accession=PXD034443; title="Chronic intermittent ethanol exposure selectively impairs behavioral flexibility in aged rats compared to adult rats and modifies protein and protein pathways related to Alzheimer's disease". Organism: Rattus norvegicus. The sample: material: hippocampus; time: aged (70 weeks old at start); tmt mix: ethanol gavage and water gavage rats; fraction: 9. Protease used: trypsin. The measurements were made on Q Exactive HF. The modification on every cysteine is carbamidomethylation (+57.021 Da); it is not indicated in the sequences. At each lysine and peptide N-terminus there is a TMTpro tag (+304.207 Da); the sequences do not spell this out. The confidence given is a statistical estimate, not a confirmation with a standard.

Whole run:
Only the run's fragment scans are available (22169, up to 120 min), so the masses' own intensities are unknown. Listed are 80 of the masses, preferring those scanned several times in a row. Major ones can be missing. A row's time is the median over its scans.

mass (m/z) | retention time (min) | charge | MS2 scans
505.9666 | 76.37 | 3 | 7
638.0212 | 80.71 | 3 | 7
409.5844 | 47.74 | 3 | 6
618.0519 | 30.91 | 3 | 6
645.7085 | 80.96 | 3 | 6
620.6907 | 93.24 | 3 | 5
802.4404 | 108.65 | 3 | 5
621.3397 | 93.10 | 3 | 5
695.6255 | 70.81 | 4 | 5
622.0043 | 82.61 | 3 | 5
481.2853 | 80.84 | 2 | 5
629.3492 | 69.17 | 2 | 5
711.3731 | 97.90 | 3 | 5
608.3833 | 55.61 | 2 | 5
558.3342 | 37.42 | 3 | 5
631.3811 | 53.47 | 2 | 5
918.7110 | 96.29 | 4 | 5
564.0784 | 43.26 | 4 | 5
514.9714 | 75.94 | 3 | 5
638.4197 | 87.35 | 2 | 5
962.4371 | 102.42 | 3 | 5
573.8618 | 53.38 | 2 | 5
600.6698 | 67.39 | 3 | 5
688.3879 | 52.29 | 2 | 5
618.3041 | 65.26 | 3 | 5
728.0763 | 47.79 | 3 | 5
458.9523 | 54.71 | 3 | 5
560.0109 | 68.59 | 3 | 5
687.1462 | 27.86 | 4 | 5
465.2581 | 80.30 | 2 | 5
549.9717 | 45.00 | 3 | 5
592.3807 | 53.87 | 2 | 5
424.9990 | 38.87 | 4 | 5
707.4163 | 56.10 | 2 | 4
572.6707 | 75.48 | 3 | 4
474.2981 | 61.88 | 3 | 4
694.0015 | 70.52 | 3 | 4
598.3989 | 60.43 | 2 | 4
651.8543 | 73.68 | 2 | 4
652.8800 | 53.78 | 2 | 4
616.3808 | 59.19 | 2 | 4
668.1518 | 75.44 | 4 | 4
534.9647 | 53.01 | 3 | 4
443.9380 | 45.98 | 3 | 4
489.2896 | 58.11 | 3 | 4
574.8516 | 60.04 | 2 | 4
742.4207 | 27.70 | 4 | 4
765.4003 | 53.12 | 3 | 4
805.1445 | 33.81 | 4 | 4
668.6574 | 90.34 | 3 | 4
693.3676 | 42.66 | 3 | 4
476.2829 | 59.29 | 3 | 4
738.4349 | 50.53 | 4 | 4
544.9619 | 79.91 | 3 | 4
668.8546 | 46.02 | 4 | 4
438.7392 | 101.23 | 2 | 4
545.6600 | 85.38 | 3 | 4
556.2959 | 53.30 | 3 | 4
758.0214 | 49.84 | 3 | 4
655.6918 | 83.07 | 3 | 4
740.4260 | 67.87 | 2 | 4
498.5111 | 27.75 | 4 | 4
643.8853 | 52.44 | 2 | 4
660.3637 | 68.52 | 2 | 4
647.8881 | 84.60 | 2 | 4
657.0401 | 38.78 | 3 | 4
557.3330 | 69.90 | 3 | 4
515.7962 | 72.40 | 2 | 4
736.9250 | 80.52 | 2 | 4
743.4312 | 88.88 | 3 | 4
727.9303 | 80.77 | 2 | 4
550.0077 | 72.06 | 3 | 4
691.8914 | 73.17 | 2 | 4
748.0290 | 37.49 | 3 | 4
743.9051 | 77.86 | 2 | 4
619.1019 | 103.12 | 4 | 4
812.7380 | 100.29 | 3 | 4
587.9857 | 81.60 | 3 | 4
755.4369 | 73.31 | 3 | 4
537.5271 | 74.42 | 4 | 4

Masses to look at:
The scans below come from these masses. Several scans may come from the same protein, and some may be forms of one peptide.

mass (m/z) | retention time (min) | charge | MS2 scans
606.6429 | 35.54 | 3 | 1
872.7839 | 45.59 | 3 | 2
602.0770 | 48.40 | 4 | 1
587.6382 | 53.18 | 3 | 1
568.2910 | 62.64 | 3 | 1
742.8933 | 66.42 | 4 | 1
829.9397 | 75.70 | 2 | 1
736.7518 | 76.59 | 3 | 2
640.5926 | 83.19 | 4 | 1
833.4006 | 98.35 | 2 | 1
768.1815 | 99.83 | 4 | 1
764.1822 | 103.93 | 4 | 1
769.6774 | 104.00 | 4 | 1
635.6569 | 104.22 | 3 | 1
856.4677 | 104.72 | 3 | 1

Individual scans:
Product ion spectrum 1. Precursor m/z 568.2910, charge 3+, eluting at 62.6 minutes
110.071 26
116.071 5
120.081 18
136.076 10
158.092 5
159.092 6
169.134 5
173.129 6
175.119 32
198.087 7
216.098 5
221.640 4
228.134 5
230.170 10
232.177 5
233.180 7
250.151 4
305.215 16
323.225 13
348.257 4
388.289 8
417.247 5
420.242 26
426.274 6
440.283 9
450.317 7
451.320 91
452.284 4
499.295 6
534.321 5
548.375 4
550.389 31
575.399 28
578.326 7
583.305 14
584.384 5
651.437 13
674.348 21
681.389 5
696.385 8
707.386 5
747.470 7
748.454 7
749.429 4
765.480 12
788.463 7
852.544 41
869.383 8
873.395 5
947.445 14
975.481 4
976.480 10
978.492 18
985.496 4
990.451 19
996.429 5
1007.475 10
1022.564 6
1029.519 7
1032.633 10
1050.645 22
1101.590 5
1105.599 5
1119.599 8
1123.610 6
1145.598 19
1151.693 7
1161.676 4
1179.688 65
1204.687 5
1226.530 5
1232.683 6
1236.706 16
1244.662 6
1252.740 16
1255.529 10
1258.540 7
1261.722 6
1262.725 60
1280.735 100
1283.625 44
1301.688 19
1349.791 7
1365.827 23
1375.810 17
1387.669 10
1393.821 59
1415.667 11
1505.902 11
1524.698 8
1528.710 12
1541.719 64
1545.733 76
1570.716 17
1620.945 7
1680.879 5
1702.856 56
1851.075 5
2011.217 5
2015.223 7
Fragment matches: y1 +R 175.12, y3 +EL 417.25, y5 +QE 674.35, y8 +PVD(na) 1007.48, y10 +YI 1283.63, b1 +D 420.24, b2 +Y 583.31, b3 +I 696.39, b6 +PVD(na) 1029.52, b9 +QEE 1415.67, y1-NH3 158.09, y8-NH3 990.45, a9 1387.67, parent 1702.86, imm(Y) 136.08, whole tag 305.22
Suggested sequence: DYIPVDQEELR, carrying a sodium ion in place of a proton (+21.982 Da) at an undetermined site
Certainty: 0.40
Runners-up: another sequence or form - 0.60
From: Cytoplasmic dynein 1 heavy chain 1 (Dync1h1, P38650), if the peptide is right

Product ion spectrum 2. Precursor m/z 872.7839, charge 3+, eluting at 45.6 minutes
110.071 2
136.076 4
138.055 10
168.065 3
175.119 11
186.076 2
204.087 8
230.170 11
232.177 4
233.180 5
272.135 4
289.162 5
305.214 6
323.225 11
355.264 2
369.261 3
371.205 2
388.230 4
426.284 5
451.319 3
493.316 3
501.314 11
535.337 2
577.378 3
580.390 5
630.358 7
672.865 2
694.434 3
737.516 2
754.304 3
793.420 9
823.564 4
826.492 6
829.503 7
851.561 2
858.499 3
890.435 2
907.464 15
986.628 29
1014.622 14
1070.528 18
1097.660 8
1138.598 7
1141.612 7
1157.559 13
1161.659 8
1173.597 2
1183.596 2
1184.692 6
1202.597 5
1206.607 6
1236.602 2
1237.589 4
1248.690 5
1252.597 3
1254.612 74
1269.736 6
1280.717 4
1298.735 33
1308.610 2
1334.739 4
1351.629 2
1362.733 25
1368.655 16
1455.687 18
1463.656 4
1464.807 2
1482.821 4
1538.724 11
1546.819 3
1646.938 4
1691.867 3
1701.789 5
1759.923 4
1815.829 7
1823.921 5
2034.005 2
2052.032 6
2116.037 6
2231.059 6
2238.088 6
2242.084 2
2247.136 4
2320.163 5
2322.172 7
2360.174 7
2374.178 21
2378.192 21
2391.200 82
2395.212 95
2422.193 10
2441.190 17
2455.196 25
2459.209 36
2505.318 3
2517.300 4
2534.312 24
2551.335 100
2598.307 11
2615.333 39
Fragment matches: y1 +R 175.12, y2 +N 289.16, y3 +V 388.23, y4 +I 501.31, y5 +E 630.36, y6 +Y 793.42, y7 +N 907.46, y8 +Y 1070.53, y9 +S 1157.56, y10 +P 1254.61, y11 +N 1368.66, y12 +S 1455.69, b1 +K 737.52, b1++ 369.26, b2 +N 851.56, b2++ 426.28, b3 +Y 1014.62, b4 +M(ox) 1161.66, b5 +S 1248.69, b6 +N 1362.73, b8 +PS 1546.82, b10 +YN 1823.92, b12 +YE 2116.04, y2-NH3 272.14, y3-NH3 371.21, y7-NH3 890.44, y10-H2O 1236.60, y10-NH3 1237.59, y11-NH3 1351.63, y13-CH4SO 1538.72, y14-CH4SO 1701.79, y15-CH4SO 1815.83, b4-CH4SO 1097.66, b5-CH4SO 1184.69, b6-CH4SO 1298.74, b6-H2O++ 672.87, b8-CH4SO 1482.82, b9-H2O 1691.87, b10-CH4SO 1759.92, b12-CH4SO 2052.03, a2 823.56, a3 986.63, a6 1334.74, int(PSYNYE) 754.30, imm(Y) 136.08, whole tag 305.21
Suggested sequence: KNYM(ox)SNPSYNYEIVNR
Certainty: 0.99
From: Cytoplasmic dynein 1 heavy chain 1 (Dync1h1, P38650)

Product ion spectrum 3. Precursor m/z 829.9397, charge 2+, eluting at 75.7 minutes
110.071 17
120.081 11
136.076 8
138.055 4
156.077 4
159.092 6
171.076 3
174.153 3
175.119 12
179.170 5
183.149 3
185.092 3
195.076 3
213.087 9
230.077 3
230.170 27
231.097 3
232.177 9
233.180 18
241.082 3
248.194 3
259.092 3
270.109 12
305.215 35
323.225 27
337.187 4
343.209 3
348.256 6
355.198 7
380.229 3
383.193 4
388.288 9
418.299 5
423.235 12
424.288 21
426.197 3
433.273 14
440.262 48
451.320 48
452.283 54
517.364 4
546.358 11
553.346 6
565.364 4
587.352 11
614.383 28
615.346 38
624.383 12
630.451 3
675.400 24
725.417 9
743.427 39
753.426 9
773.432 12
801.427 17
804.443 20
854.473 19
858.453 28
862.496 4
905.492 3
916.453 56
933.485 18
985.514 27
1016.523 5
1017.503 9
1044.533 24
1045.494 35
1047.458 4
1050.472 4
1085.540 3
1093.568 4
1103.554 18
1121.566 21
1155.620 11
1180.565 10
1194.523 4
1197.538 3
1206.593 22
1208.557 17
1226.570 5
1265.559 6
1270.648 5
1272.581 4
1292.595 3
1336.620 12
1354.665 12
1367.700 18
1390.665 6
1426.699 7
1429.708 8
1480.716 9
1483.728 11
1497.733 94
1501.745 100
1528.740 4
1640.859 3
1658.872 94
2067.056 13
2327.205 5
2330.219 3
Fragment matches: y1 +K 451.32, y2 +Y 614.38, y3 +E 743.43, y4 +D 858.45, y5 +W 1044.53, b1 +F 452.28, b2 +Y 615.35, b3 +W 801.43, b4 +D 916.45, b5 +E 1045.49, b6 +Y 1208.56, y3-H2O 725.42, a1 424.29, a2 587.35, a3 773.43, a5 1017.50, a6 1180.57, parent 1658.87, imm(F) 120.08, imm(Y) 136.08, imm(W) 159.09, whole tag 305.22
Suggested sequence: FYWDEYK
Certainty: 0.99
From: E3 ubiquitin-protein ligase RNF123 (Rnf123, D3ZXK7)
Looks chimeric with: QLEEETSPDGIMTEALPPAR, 3+, precursor 830.09. Ions: y1 175.12, y3 343.21, y4 440.26, b2 546.36, y5 553.35, y6 624.38, b3 675.40, y7 753.43, b4 804.44, y8 854.47, b5 933.49, y9 985.51, b7 1121.57, y11 1155.62, y12 1270.65, y13 1367.70, b10 1390.67

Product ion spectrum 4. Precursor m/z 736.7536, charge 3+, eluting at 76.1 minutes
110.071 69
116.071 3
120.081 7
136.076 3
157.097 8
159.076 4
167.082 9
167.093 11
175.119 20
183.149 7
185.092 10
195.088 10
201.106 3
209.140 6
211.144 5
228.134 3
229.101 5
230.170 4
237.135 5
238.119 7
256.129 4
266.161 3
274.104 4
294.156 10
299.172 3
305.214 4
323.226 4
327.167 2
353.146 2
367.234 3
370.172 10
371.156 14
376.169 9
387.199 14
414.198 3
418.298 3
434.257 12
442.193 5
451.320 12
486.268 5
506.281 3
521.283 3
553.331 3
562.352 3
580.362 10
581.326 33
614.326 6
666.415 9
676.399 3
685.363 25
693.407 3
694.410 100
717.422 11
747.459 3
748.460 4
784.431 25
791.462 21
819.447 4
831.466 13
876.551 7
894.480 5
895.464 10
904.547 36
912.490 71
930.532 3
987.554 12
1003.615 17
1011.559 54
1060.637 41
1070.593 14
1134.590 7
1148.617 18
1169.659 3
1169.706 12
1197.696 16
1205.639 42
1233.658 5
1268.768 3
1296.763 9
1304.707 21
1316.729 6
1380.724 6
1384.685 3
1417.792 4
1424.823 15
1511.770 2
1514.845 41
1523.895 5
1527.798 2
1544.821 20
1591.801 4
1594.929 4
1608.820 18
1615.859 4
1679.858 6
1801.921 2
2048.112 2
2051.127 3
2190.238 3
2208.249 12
Fragment matches: y1 +R 175.12, y3 +PD 387.20, y4 +V 486.27, y5 +Q 614.33, y6 +A 685.36, y7 +V 784.43, y8 +Q 912.49, y9 +V 1011.56, y9++ 506.28, y10 +H 1148.62, y11 +G 1205.64, y12 +V 1304.71, y13 +I 1417.79, y14 +P 1514.85, b1 +E 434.26, b2 +F 581.33, b3 +L 694.41, b4 +P 791.46, b5 +I 904.55, b6 +V 1003.62, b7 +G 1060.64, b8 +H 1197.70, b9 +V 1296.76, b10 +Q 1424.82, b11 +V 1523.90, b12 +A 1594.93, y3-NH3 370.17, y8-H2O 894.48, y8-NH3 895.46, b3-H2O 676.40, a2 553.33, a3 666.42, a5 876.55, a8 1169.71, a9 1268.77, parent 2208.25, int(VG) 157.10, int(GH-CO) 167.09, int(LP-CO) 183.15, int(GH) 195.09, int(HV-CO) 209.14, int(LP) 211.14, int(VQ) 228.13, int(HV) 237.14, int(VGH) 294.16, int(QVA) 299.17, int(PIVG) 367.23, imm(H) 110.07, imm(F) 120.08, whole tag 305.21
Suggested sequence: EFLPIVGHVQVAQVPDR
Certainty: 0.99
From: Putative hydroxypyruvate isomerase (Hyi, F1LZJ4)

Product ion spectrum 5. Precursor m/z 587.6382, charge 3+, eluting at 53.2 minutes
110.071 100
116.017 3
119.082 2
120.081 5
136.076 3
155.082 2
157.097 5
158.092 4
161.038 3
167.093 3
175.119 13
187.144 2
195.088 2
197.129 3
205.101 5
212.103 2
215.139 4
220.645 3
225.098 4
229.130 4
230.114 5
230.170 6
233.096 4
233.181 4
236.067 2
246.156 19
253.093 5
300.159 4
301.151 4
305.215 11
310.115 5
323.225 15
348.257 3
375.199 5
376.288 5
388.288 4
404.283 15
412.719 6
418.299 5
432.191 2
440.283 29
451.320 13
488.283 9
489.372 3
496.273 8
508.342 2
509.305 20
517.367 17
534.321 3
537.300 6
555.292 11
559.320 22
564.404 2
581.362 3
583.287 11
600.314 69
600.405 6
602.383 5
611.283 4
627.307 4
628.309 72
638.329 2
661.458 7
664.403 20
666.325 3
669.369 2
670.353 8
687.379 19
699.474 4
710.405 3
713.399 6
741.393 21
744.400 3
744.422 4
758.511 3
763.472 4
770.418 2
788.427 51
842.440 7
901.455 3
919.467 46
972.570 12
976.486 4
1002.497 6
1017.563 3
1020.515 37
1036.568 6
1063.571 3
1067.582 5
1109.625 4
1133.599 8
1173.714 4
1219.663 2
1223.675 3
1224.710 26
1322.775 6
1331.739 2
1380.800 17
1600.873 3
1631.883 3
Fragment matches: y1 +R 175.12, y2 +A 246.16, y3 +E 375.20, y4 +L 488.28, y5 +A 559.32, y6 +Q 687.38, y7 +T 788.43, y8 +M 919.47, y9 +T 1020.52, y10 +L 1133.60, b2 +CY 628.31, b3 +L 741.39, b4 +T 842.44, y1-NH3 158.09, y2-NH3 229.13, y6-H2O 669.37, y6-NH3 670.35, y7-H2O 770.42, y8-H2O 901.46, y9-H2O 1002.50, a2 600.31, a3 713.40, int(LT-CO) 187.14, int(LT-H2O) 197.13, int(TM-CO) 205.10, int(TQ-H2O) 212.10, int(LT) 215.14, int(TQ) 230.11, int(TM) 233.10, int(TQA) 301.15, int(MTQA) 432.19, imm(Y) 136.08, whole tag 305.22
Suggested sequence: CYLTMTQALEAR
Certainty: 0.99
From: Cytoplasmic dynein 1 heavy chain 1 (Dync1h1, P38650)

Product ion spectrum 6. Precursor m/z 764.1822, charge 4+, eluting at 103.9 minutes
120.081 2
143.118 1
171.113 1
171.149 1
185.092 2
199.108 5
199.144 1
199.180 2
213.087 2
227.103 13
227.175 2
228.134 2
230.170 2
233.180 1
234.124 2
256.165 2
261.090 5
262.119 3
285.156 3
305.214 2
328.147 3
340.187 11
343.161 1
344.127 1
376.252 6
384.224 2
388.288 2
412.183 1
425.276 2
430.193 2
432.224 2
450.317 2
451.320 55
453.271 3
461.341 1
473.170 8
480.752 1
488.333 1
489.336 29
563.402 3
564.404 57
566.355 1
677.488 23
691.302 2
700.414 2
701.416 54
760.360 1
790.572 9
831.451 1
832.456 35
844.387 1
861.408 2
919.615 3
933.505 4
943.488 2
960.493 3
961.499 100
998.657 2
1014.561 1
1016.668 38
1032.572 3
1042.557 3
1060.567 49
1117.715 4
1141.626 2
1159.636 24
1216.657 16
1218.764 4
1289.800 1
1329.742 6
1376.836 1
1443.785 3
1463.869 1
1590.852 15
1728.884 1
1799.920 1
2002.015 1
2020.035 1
Fragment matches: y1 +K 451.32, y2 +L 564.40, y3 +L 677.49, y4 +L 790.57, y5 +E 919.62, y6 +P 1016.67, y7 +T 1117.72, y8 +T 1218.76, y9 +A 1289.80, y10 +S 1376.84, y11 +S 1463.87, b1 +A 376.25, b2 +L 489.34, b4 +PD 701.42, b5 +M 832.46, b6 +E 961.50, b7 +V 1060.57, b8 +V 1159.64, b9 +G 1216.66, b10 +L 1329.74, b11 +N 1443.79, b12 +F 1590.85, y6-H2O 998.66, b6-H2O 943.49, b7-H2O 1042.56, b8-H2O 1141.63, b17-H2O 2020.04, a2 461.34, a6 933.51, a7 1032.57, int(GL-CO) 143.12, int(GL) 171.11, int(VV-CO) 171.15, int(PD-CO) 185.09, int(TP) 199.11, int(VV) 199.14, int(LL-CO) 199.18, int(PD) 213.09, int(PE) 227.10, int(LL) 227.18, int(LN) 228.13, int(NF-CO) 234.12, int(VVG) 256.17, int(ME) 261.09, int(NF) 262.12, int(GLN) 285.16, int(PEL) 340.19, int(PDM) 344.13, int(VGLN) 384.22, int(GLNF) 432.22, int(PELL) 453.27, int(PDME) 473.17, int(PELLL) 566.36, imm(F) 120.08, whole tag 305.21
Suggested sequence: ALPDMEVVGLNFSSATTPELLLK
Certainty: 0.99
From: Cytoplasmic dynein 1 heavy chain 1 (Dync1h1, P38650)

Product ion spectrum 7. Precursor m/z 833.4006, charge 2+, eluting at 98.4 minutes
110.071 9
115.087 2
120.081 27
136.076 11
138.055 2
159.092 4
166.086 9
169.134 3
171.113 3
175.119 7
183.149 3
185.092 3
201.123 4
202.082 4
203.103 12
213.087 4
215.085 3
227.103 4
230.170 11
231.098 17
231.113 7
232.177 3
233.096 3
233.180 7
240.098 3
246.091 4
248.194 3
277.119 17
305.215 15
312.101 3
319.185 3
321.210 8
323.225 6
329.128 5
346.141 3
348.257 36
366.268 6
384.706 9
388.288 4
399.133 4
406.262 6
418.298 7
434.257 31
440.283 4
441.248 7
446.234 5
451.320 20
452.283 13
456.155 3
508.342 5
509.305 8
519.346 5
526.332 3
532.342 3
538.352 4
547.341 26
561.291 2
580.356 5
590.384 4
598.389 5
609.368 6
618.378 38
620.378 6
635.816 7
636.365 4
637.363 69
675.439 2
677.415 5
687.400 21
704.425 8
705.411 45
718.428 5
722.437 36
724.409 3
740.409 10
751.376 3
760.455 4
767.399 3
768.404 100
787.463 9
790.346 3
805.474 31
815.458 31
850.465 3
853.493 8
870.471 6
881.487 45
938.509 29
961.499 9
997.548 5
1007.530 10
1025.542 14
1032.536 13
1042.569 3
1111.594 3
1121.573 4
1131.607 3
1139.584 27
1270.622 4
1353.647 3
Fragment matches: y1 +F 166.09, b1 +F 452.28, b2 +G 509.31, b3 +Q 637.36, b4 +M 768.40, b5 +L 881.49, b6 +G 938.51, b7 +S 1025.54, b8 +N 1139.58, b9 +M 1270.62, y2-H2O 277.12, b4-NH3 751.38, b7-H2O 1007.53, b8-H2O 1121.57, a3 609.37, a4 740.41, a5 853.49, a7 997.55, a8 1111.59, imm(F) 120.08, whole tag 305.22
Suggested sequence: FGQMLGSNMTEF
Certainty: 0.99
From: Cytoplasmic dynein 1 heavy chain 1 (Dync1h1, P38650)

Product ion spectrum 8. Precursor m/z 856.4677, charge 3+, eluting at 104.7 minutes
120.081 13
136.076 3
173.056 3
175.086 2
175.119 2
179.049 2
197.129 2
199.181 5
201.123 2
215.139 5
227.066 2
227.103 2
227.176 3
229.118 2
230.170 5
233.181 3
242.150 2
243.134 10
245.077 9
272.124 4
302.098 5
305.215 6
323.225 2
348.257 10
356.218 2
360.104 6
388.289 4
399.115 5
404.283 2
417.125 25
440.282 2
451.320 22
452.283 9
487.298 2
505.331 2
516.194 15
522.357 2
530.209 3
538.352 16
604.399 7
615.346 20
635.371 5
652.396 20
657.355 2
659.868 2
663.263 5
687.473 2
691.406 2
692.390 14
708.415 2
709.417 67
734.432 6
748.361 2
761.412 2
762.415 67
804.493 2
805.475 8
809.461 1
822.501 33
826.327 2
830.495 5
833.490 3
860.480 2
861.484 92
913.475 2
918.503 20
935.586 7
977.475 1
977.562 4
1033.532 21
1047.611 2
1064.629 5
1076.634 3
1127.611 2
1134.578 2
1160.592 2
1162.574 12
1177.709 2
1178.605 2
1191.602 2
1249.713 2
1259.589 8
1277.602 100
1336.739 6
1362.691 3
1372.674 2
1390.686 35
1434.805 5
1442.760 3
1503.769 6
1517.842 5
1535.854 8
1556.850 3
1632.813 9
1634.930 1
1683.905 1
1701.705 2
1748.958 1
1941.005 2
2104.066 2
Fragment matches: y1 +K 451.32, y2 +S 538.35, y3 +N 652.40, y4 +G 709.42, y5 +I 822.50, y6 +I 935.59, y7 +E 1064.63, y8 +L 1177.71, b1 +F 452.28, b2 +Y 615.35, b3 +F 762.42, b4 +V 861.48, b5 +G 918.50, b6 +D 1033.53, b7 +E 1162.57, b8 +D 1277.60, b9 +L 1390.69, b10 +L 1503.77, b11 +E 1632.81, y3-NH3 635.37, y4-H2O 691.41, y4-NH3 692.39, y5-H2O 804.49, y5-NH3 805.48, y7-NH3 1047.61, y11-NH3 1517.84, b8-H2O 1259.59, b9-H2O 1372.67, a4 833.49, a7 1134.58, a9 1362.69, int(GD) 173.06, int(LL-CO) 199.18, int(DL-CO) 201.12, int(LE-CO) 215.14, int(DE-H2O) 227.07, int(LL) 227.18, int(DL) 229.12, int(LE) 243.13, int(DE) 245.08, int(VGD) 272.12, int(GDE) 302.10, int(LLE) 356.22, int(DED) 360.10, int(GDED) 417.13, imm(F) 120.08, imm(Y) 136.08, whole tag 305.22
Suggested sequence: FYFVGDEDLLEIIGNSK
Certainty: 0.99
From: Cytoplasmic dynein 1 heavy chain 1 (Dync1h1, P38650)

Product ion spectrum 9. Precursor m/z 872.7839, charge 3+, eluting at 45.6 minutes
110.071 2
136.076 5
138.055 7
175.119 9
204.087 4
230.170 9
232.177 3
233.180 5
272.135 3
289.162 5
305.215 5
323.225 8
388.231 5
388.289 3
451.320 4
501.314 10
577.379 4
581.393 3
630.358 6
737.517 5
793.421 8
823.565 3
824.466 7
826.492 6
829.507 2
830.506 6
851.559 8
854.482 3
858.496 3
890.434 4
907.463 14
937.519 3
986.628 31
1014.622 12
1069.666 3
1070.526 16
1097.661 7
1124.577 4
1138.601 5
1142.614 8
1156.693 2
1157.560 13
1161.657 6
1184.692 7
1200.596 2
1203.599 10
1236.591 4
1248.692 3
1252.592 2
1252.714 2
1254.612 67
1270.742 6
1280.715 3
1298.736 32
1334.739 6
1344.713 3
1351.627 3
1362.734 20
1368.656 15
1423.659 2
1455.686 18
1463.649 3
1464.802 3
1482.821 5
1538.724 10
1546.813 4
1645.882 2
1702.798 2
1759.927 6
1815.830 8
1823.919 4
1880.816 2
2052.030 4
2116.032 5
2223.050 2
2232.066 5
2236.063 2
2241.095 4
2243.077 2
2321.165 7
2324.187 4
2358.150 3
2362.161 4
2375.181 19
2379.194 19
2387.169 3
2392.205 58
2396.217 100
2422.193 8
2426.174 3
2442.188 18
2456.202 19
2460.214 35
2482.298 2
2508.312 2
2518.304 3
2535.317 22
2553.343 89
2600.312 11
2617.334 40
The same precursor as scan 2 and at about the same time. Shared peaks include that scan's y5, y6, y7, y8, y9, y10, y11 and y12.
Fragment matches: y1 +R 175.12, y2 +N 289.16, y3 +V 388.23, y4 +I 501.31, y5 +E 630.36, y6 +Y 793.42, y7 +N 907.46, y8 +Y 1070.53, y9 +S 1157.56, y10 +P 1254.61, y11 +N 1368.66, y12 +S 1455.69, b1 +K 737.52, b2 +N 851.56, b3 +Y 1014.62, b4 +M(ox) 1161.66, b5 +S 1248.69, b6 +N 1362.73, b8 +PS 1546.81, b10 +YN 1823.92, b12 +YE 2116.03, y2-NH3 272.14, y7-NH3 890.43, y10-H2O 1236.59, y11-NH3 1351.63, y13-CH4SO 1538.72, y15-CH4SO 1815.83, b4-CH4SO 1097.66, b5-CH4SO 1184.69, b6-CH4SO 1298.74, b6-H2O 1344.71, b8-CH4SO 1482.82, b9-CH4SO 1645.88, b10-CH4SO 1759.93, b12-CH4SO 2052.03, a2 823.57, a3 986.63, a6 1334.74, imm(Y) 136.08, whole tag 305.22
Suggested sequence: KNYM(ox)SNPSYNYEIVNR
Certainty: 0.99
From: Cytoplasmic dynein 1 heavy chain 1 (Dync1h1, P38650)

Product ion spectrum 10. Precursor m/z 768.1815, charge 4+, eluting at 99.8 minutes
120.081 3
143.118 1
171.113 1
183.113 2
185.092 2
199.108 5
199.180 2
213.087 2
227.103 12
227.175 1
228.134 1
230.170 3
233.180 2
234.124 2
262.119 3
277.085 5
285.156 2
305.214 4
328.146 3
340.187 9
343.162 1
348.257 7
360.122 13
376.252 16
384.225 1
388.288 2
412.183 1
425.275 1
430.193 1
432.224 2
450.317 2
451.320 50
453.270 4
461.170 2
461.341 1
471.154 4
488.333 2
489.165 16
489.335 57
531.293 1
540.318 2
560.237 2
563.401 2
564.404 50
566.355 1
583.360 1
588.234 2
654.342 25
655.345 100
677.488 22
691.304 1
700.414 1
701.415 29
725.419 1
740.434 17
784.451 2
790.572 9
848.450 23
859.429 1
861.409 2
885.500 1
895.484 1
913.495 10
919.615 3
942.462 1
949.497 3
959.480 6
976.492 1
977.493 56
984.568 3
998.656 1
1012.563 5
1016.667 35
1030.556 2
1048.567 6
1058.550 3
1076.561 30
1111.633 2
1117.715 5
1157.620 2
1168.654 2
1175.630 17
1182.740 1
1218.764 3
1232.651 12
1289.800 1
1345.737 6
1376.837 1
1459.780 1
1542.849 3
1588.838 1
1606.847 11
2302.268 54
Relative to scan 6, this peptide measures about 16.00 Da heavier. Shared peaks include scan 6's y3, y4, y5, y6, y7, y8, y9 and y10. Moved by the same mass: that scan's b5 to 848.45, b6 to 977.49, b7 to 1076.56, b8 to 1175.63, b9 to 1232.65.
Fragment matches: y1 +K 451.32, y2 +L 564.40, y3 +L 677.49, y4 +L 790.57, y5 +E 919.62, y6 +P 1016.67, y7 +T 1117.72, y8 +T 1218.76, y9 +A 1289.80, y10 +S 1376.84, y18++ 1111.63, b1 +A 376.25, b2 +L 489.34, b4 +PD 701.42, b5 +M(ox) 848.45, b6 +E 977.49, b7 +V 1076.56, b8 +V 1175.63, b9 +G 1232.65, b10 +L 1345.74, b11 +N 1459.78, b12 +F 1606.85, y6-H2O 998.66, b5-CH4SO 784.45, b6-CH4SO 913.50, b6-H2O 959.48, b7-CH4SO 1012.56, b7-H2O 1058.55, b8-H2O 1157.62, b9-CH4SO 1168.65, b12-CH4SO 1542.85, b12-H2O 1588.84, a1 348.26, a2 461.34, a6 949.50, a7 1048.57, int(GL-CO) 143.12, int(GL) 171.11, int(PD-CO) 185.09, int(TP) 199.11, int(LL-CO) 199.18, int(PD) 213.09, int(PE) 227.10, int(LL) 227.18, int(LN) 228.13, int(NF-CO) 234.12, int(NF) 262.12, int(M(ox)E) 277.09, int(GLN) 285.16, int(PEL) 340.19, int(PDM(ox)) 360.12, int(VGLN) 384.23, int(GLNF) 432.22, int(PELL) 453.27, int(PDM(ox)E) 489.17, int(PELLL) 566.36, int(PDM(ox)EV) 588.23, imm(F) 120.08, whole tag 305.21
Suggested sequence: ALPDM(ox)EVVGLNFSSATTPELLLK
Certainty: 0.99
From: Cytoplasmic dynein 1 heavy chain 1 (Dync1h1, P38650)

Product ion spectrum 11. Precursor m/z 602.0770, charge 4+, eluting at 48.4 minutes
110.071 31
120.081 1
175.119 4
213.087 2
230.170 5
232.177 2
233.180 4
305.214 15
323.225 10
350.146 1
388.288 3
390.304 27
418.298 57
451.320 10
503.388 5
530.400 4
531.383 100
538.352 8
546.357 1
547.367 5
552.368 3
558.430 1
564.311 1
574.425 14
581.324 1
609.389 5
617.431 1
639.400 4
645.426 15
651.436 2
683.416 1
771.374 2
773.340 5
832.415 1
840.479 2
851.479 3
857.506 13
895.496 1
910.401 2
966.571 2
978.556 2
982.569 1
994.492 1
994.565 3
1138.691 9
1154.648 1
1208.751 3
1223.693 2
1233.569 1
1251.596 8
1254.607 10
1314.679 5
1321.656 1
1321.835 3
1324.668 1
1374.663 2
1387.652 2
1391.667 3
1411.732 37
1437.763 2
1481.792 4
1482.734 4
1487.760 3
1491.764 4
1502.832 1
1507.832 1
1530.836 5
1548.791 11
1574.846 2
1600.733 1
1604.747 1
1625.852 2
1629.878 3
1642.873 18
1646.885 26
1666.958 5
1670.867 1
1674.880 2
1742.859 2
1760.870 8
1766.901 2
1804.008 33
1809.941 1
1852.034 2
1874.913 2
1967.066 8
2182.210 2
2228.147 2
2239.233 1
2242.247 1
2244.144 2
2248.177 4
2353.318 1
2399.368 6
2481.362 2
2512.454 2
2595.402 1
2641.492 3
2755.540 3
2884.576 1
Fragment matches: y1 +K 451.32, y2 +T 552.37, y3 +S 639.40, y5 +PD 851.48, y7 +FR 1154.65, y8 +C 1314.68, y9 +P 1411.73, y10 +H 1548.79, y11++ +D 832.42, y12 +P 1760.87, y13 +N 1874.91, b1 +I 418.30, b2 +L 531.38, b3 +N 645.43, b5 +PD 857.51, b6 +H 994.57, b12 1766.90, y12-H2O 1742.86, b5-NH3 840.48, a1 390.30, a2 503.39, a3 617.43, a6 966.57, int(PD) 213.09, int(PDH) 350.15, int(PCFRPD) 773.34, imm(H) 110.07, imm(F) 120.08, whole tag 305.21
Suggested sequence: ILNPDHPCFRPDSTK
Certainty: 0.99
From: Mediator of RNA polymerase II transcription subunit 24 (Med24, Q4V8B3)

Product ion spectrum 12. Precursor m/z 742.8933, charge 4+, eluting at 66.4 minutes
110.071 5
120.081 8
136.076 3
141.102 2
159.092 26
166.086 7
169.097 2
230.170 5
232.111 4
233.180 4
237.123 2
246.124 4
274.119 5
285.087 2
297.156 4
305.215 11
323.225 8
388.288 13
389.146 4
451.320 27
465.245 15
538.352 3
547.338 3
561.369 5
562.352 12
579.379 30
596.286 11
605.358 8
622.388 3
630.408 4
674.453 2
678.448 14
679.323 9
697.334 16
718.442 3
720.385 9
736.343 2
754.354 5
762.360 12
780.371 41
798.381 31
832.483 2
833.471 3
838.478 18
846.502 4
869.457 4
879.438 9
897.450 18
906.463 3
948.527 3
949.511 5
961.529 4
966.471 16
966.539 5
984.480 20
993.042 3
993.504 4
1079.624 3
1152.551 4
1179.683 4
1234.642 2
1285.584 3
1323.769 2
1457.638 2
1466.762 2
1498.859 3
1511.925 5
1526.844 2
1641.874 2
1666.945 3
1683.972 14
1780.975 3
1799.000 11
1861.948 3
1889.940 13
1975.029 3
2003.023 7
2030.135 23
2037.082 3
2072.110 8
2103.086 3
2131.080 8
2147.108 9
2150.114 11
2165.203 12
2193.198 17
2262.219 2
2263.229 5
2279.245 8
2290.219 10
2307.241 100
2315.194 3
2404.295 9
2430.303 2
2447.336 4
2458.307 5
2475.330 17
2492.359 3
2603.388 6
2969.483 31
Fragment matches: y1 +K 451.32, y2 +Q 579.38, y3 +V 678.45, y4 +C 838.48, y5 +Q 966.54, y6 +L 1079.62, y7 +K 1511.93, y9 +GD 1683.97, y10 +D 1799.00, y11++ +W 993.04, y12 +S 2072.11, b1 +C 465.25, b2 +M 596.29, b3 +T 697.33, b4 +T 798.38, b5 +V 897.45, b6 +S 984.48, b8 +WD 1285.58, b10 +GD 1457.64, b11 +K 1889.94, b12 +L 2003.02, b13 +Q 2131.08, y2-H2O 561.37, y2-NH3 562.35, y5-NH3 949.51, y9-NH3 1666.95, y10-H2O 1780.98, b3-H2O 679.32, b4-H2O 780.37, b5-H2O 879.44, b6-H2O 966.47, b7-H2O 1152.55, b12-NH3++ 993.50, a5 869.46, a11 1861.95, a12 1975.03, a13 2103.09, int(SW-CO) 246.12, int(SW) 274.12, int(SWD) 389.15, int(GDK) 605.36, int(KLQ) 674.45, int(GDKL) 718.44, int(DGDK) 720.39, imm(W) 159.09, whole tag 305.22
Suggested sequence: CMTTVSWDGDKLQCVQK
Certainty: 0.99
From: Retinol-binding protein 1 (Rbp1, P02696)

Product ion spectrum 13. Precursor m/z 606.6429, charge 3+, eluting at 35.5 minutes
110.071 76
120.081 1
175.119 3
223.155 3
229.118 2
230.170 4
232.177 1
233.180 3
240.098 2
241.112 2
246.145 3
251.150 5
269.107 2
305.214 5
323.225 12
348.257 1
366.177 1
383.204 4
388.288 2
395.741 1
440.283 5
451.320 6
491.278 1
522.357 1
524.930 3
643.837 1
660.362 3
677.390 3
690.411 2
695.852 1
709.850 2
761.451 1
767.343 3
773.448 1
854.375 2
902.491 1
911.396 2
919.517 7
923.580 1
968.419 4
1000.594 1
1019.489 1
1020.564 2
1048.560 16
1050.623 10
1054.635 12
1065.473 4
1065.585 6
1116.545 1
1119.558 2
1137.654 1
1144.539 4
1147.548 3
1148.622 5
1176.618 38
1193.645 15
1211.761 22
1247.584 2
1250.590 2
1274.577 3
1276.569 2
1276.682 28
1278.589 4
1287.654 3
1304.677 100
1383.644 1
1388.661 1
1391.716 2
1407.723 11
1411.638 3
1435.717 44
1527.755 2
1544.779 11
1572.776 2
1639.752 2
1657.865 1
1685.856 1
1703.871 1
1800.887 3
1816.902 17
Fragment matches: y2 +LN 246.15, y3 +H 383.20, b3 +RSE 677.39, b4++ +L 395.74, b5 +E 919.52, b6 +E 1048.56, b7 +Q 1176.62, b8 +Q 1304.68, b9 +M 1435.72, b10 +H 1572.78, b11 +L 1685.86, y2-NH3 229.12, y3-NH3 366.18, b3-NH3 660.36, b4-NH3 773.45, b5-NH3 902.49, b8-NH3 1287.65, b8-H2O++ 643.84, b9-NH3++ 709.85, a6 1020.56, a7 1148.62, a8 1276.68, a9 1407.72, a10 1544.78, a11 1657.87, int(HL-CO) 223.16, int(MH-CO) 241.11, int(HL) 251.15, int(MH) 269.11, imm(H) 110.07, whole tag 305.21
Suggested sequence: RSELEEQQMHLN
Certainty: 0.99
From: Cytoplasmic dynein 1 heavy chain 1 (Dync1h1, P38650)

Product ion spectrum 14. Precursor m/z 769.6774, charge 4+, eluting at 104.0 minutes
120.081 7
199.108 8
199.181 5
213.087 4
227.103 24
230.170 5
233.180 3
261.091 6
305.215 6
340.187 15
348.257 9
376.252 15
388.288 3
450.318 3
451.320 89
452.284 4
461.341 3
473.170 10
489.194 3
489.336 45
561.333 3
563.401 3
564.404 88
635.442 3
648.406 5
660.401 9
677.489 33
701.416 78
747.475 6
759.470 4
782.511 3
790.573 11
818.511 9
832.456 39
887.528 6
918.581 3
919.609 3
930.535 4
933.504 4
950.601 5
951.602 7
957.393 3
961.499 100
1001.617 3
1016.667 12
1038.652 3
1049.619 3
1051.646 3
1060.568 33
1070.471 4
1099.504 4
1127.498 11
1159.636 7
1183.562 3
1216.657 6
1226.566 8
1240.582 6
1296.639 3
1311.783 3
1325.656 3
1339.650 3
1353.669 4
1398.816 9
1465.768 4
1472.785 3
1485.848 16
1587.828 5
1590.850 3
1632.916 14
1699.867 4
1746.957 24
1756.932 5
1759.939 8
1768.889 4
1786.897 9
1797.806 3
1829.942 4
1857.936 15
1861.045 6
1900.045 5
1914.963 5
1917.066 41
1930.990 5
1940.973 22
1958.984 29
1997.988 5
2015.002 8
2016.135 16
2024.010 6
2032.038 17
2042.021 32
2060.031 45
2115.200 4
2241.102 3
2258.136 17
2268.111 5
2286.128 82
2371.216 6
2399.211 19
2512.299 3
Fragment matches: no ion series assigned
Suggested sequence: none found

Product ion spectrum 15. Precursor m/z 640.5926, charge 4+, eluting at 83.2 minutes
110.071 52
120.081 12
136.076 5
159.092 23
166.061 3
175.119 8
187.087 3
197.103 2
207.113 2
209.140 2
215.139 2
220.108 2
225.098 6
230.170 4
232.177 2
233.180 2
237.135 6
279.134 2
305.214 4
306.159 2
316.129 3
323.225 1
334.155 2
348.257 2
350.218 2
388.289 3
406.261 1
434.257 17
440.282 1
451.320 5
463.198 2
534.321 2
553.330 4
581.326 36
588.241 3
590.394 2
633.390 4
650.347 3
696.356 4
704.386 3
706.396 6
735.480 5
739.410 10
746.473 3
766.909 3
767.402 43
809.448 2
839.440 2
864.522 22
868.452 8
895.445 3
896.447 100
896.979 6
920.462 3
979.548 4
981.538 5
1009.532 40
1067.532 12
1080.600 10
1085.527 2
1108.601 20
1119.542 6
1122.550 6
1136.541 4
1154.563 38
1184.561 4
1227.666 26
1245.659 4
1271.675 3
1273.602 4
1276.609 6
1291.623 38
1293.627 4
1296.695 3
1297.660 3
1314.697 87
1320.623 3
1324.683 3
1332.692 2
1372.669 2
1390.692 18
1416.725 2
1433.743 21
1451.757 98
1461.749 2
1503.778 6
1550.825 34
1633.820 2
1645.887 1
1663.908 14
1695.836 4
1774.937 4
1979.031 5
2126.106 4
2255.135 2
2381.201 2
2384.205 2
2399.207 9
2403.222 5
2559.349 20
Fragment matches: y1 +R 175.12, y3 +QK 735.48, y4 +E 864.52, y5 +D 979.55, y6 +T 1080.60, y7 +F 1227.67, y8 +S 1314.70, y9 +H 1451.76, y10 +V 1550.83, y11 +I 1663.91, y12++ +E 896.98, y13 +W 1979.03, y14 +F 2126.11, b1 +E 434.26, b2 +F 581.33, b3 +W 767.40, b4 +E 896.45, b5 +I 1009.53, b6 +V 1108.60, b7 +H 1245.66, b8 +S 1332.69, b11 +FTD 1695.84, y2-NH3 590.39, y8-H2O 1296.70, y8-NH3 1297.66, y9-H2O 1433.74, y10-H2O++ 766.91, y11-H2O 1645.89, y12-H2O 1774.94, b9-H2O 1461.75, a1 406.26, a2 553.33, a3 739.41, a4 868.45, a5 981.54, parent 2559.35, int(HS-CO) 197.10, int(VH-CO) 209.14, int(HS) 225.10, int(VH) 237.14, int(FW-CO) 306.16, int(WE) 316.13, int(FW) 334.16, int(IVH) 350.22, int(FWE) 463.20, imm(H) 110.07, imm(F) 120.08, imm(W) 159.09, whole tag 305.21
Suggested sequence: EFWEIVHSFTDEQKR
Certainty: 0.99
From: Ubiquitin-protein ligase E3A (Ube3a, A0ABK0L068)

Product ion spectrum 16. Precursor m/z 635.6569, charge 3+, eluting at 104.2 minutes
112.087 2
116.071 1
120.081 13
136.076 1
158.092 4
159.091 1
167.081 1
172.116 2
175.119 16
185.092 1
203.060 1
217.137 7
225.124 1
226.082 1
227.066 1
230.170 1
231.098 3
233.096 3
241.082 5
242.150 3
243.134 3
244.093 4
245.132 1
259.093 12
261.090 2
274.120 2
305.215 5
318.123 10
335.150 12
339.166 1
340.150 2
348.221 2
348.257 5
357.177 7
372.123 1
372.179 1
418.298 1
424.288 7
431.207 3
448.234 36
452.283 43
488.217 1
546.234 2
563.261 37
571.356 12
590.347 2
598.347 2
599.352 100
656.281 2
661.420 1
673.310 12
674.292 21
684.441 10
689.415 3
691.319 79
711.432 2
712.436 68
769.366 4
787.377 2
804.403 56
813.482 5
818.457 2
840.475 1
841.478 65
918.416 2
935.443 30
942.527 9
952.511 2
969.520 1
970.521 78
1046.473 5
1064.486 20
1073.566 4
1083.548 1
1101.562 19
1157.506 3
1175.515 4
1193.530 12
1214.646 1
Fragment matches: y1 +R 175.12, y2 +C 335.15, y3 +L 448.23, y4 +D 563.26, y5 +Q 691.32, y6 +I 804.40, y7 +M 935.44, y8 +E 1064.49, y9 +E 1193.53, b1 +F 452.28, b2 +F 599.35, b3 +I 712.44, b4 +E 841.48, b5 +E 970.52, b6 +M 1101.56, b7 +I 1214.65, y1-NH3 158.09, y2-NH3 318.12, y3-NH3 431.21, y4-NH3 546.23, y5-H2O 673.31, y5-NH3 674.29, y6-NH3 787.38, y7-NH3 918.42, y8-H2O 1046.47, y9-H2O 1175.52, b5-H2O 952.51, b6-H2O 1083.55, a1 424.29, a2 571.36, a3 684.44, a4 813.48, a5 942.53, a6 1073.57, int(MI-CO) 217.14, int(IE-H2O) 225.12, int(EE-CO) 231.10, int(EM-CO) 233.10, int(EE-H2O) 241.08, int(IQ) 242.15, int(IE) 243.13, int(QD) 244.09, int(MI) 245.13, int(EE) 259.09, int(EM) 261.09, int(LC) 274.12, int(IQD) 357.18, int(IEE) 372.18, int(MIQD) 488.22, imm(R-NH3) 112.09, imm(F) 120.08, whole tag 305.22
Suggested sequence: FFIEEMIQDLCR
Certainty: 0.99
From: UDP-glucose 4-epimerase (Gale, P18645)

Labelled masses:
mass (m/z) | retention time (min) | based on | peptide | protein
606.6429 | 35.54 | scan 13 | RSELEEQQMHLN | Dync1h1
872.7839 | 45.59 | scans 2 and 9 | KNYM(ox)SNPSYNYEIVNR | Dync1h1
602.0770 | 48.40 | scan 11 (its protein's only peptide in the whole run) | ILNPDHPCFRPDSTK | Med24 (rests on one peptide)
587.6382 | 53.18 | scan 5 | CYLTMTQALEAR | Dync1h1
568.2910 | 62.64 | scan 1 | DYIPVDQEELR with a sodium ion in place of a proton (+21.982 Da) (unlocalised) (only a guess) | Dync1h1, if the peptide is right
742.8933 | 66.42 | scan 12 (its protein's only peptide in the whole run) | CMTTVSWDGDKLQCVQK | Rbp1 (rests on one peptide)
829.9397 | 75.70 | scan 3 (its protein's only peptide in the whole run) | FYWDEYK | Rnf123 (rests on one peptide)
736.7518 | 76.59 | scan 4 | EFLPIVGHVQVAQVPDR | Hyi
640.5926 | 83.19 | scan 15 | EFWEIVHSFTDEQKR | Ube3a
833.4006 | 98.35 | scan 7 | FGQMLGSNMTEF | Dync1h1
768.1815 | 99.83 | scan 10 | ALPDM(ox)EVVGLNFSSATTPELLLK | Dync1h1
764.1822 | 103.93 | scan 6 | ALPDMEVVGLNFSSATTPELLLK | Dync1h1
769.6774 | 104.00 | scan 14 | not assigned | -
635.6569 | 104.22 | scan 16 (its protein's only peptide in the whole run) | FFIEEMIQDLCR | Gale (rests on one peptide)
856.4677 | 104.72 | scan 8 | FYFVGDEDLLEIIGNSK | Dync1h1

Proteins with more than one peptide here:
- Scans 2, 5, 6, 7, 8, 9, 10 and 13: 6 peptides of Cytoplasmic dynein 1 heavy chain 1 (Dync1h1, P38650). These scans cover residues 1129-1140, 1627-1643, 1886-1897, 2609-2631, 3189-3200 and 3367-3382 of its 4644 residues. Scan 1 may belong here too.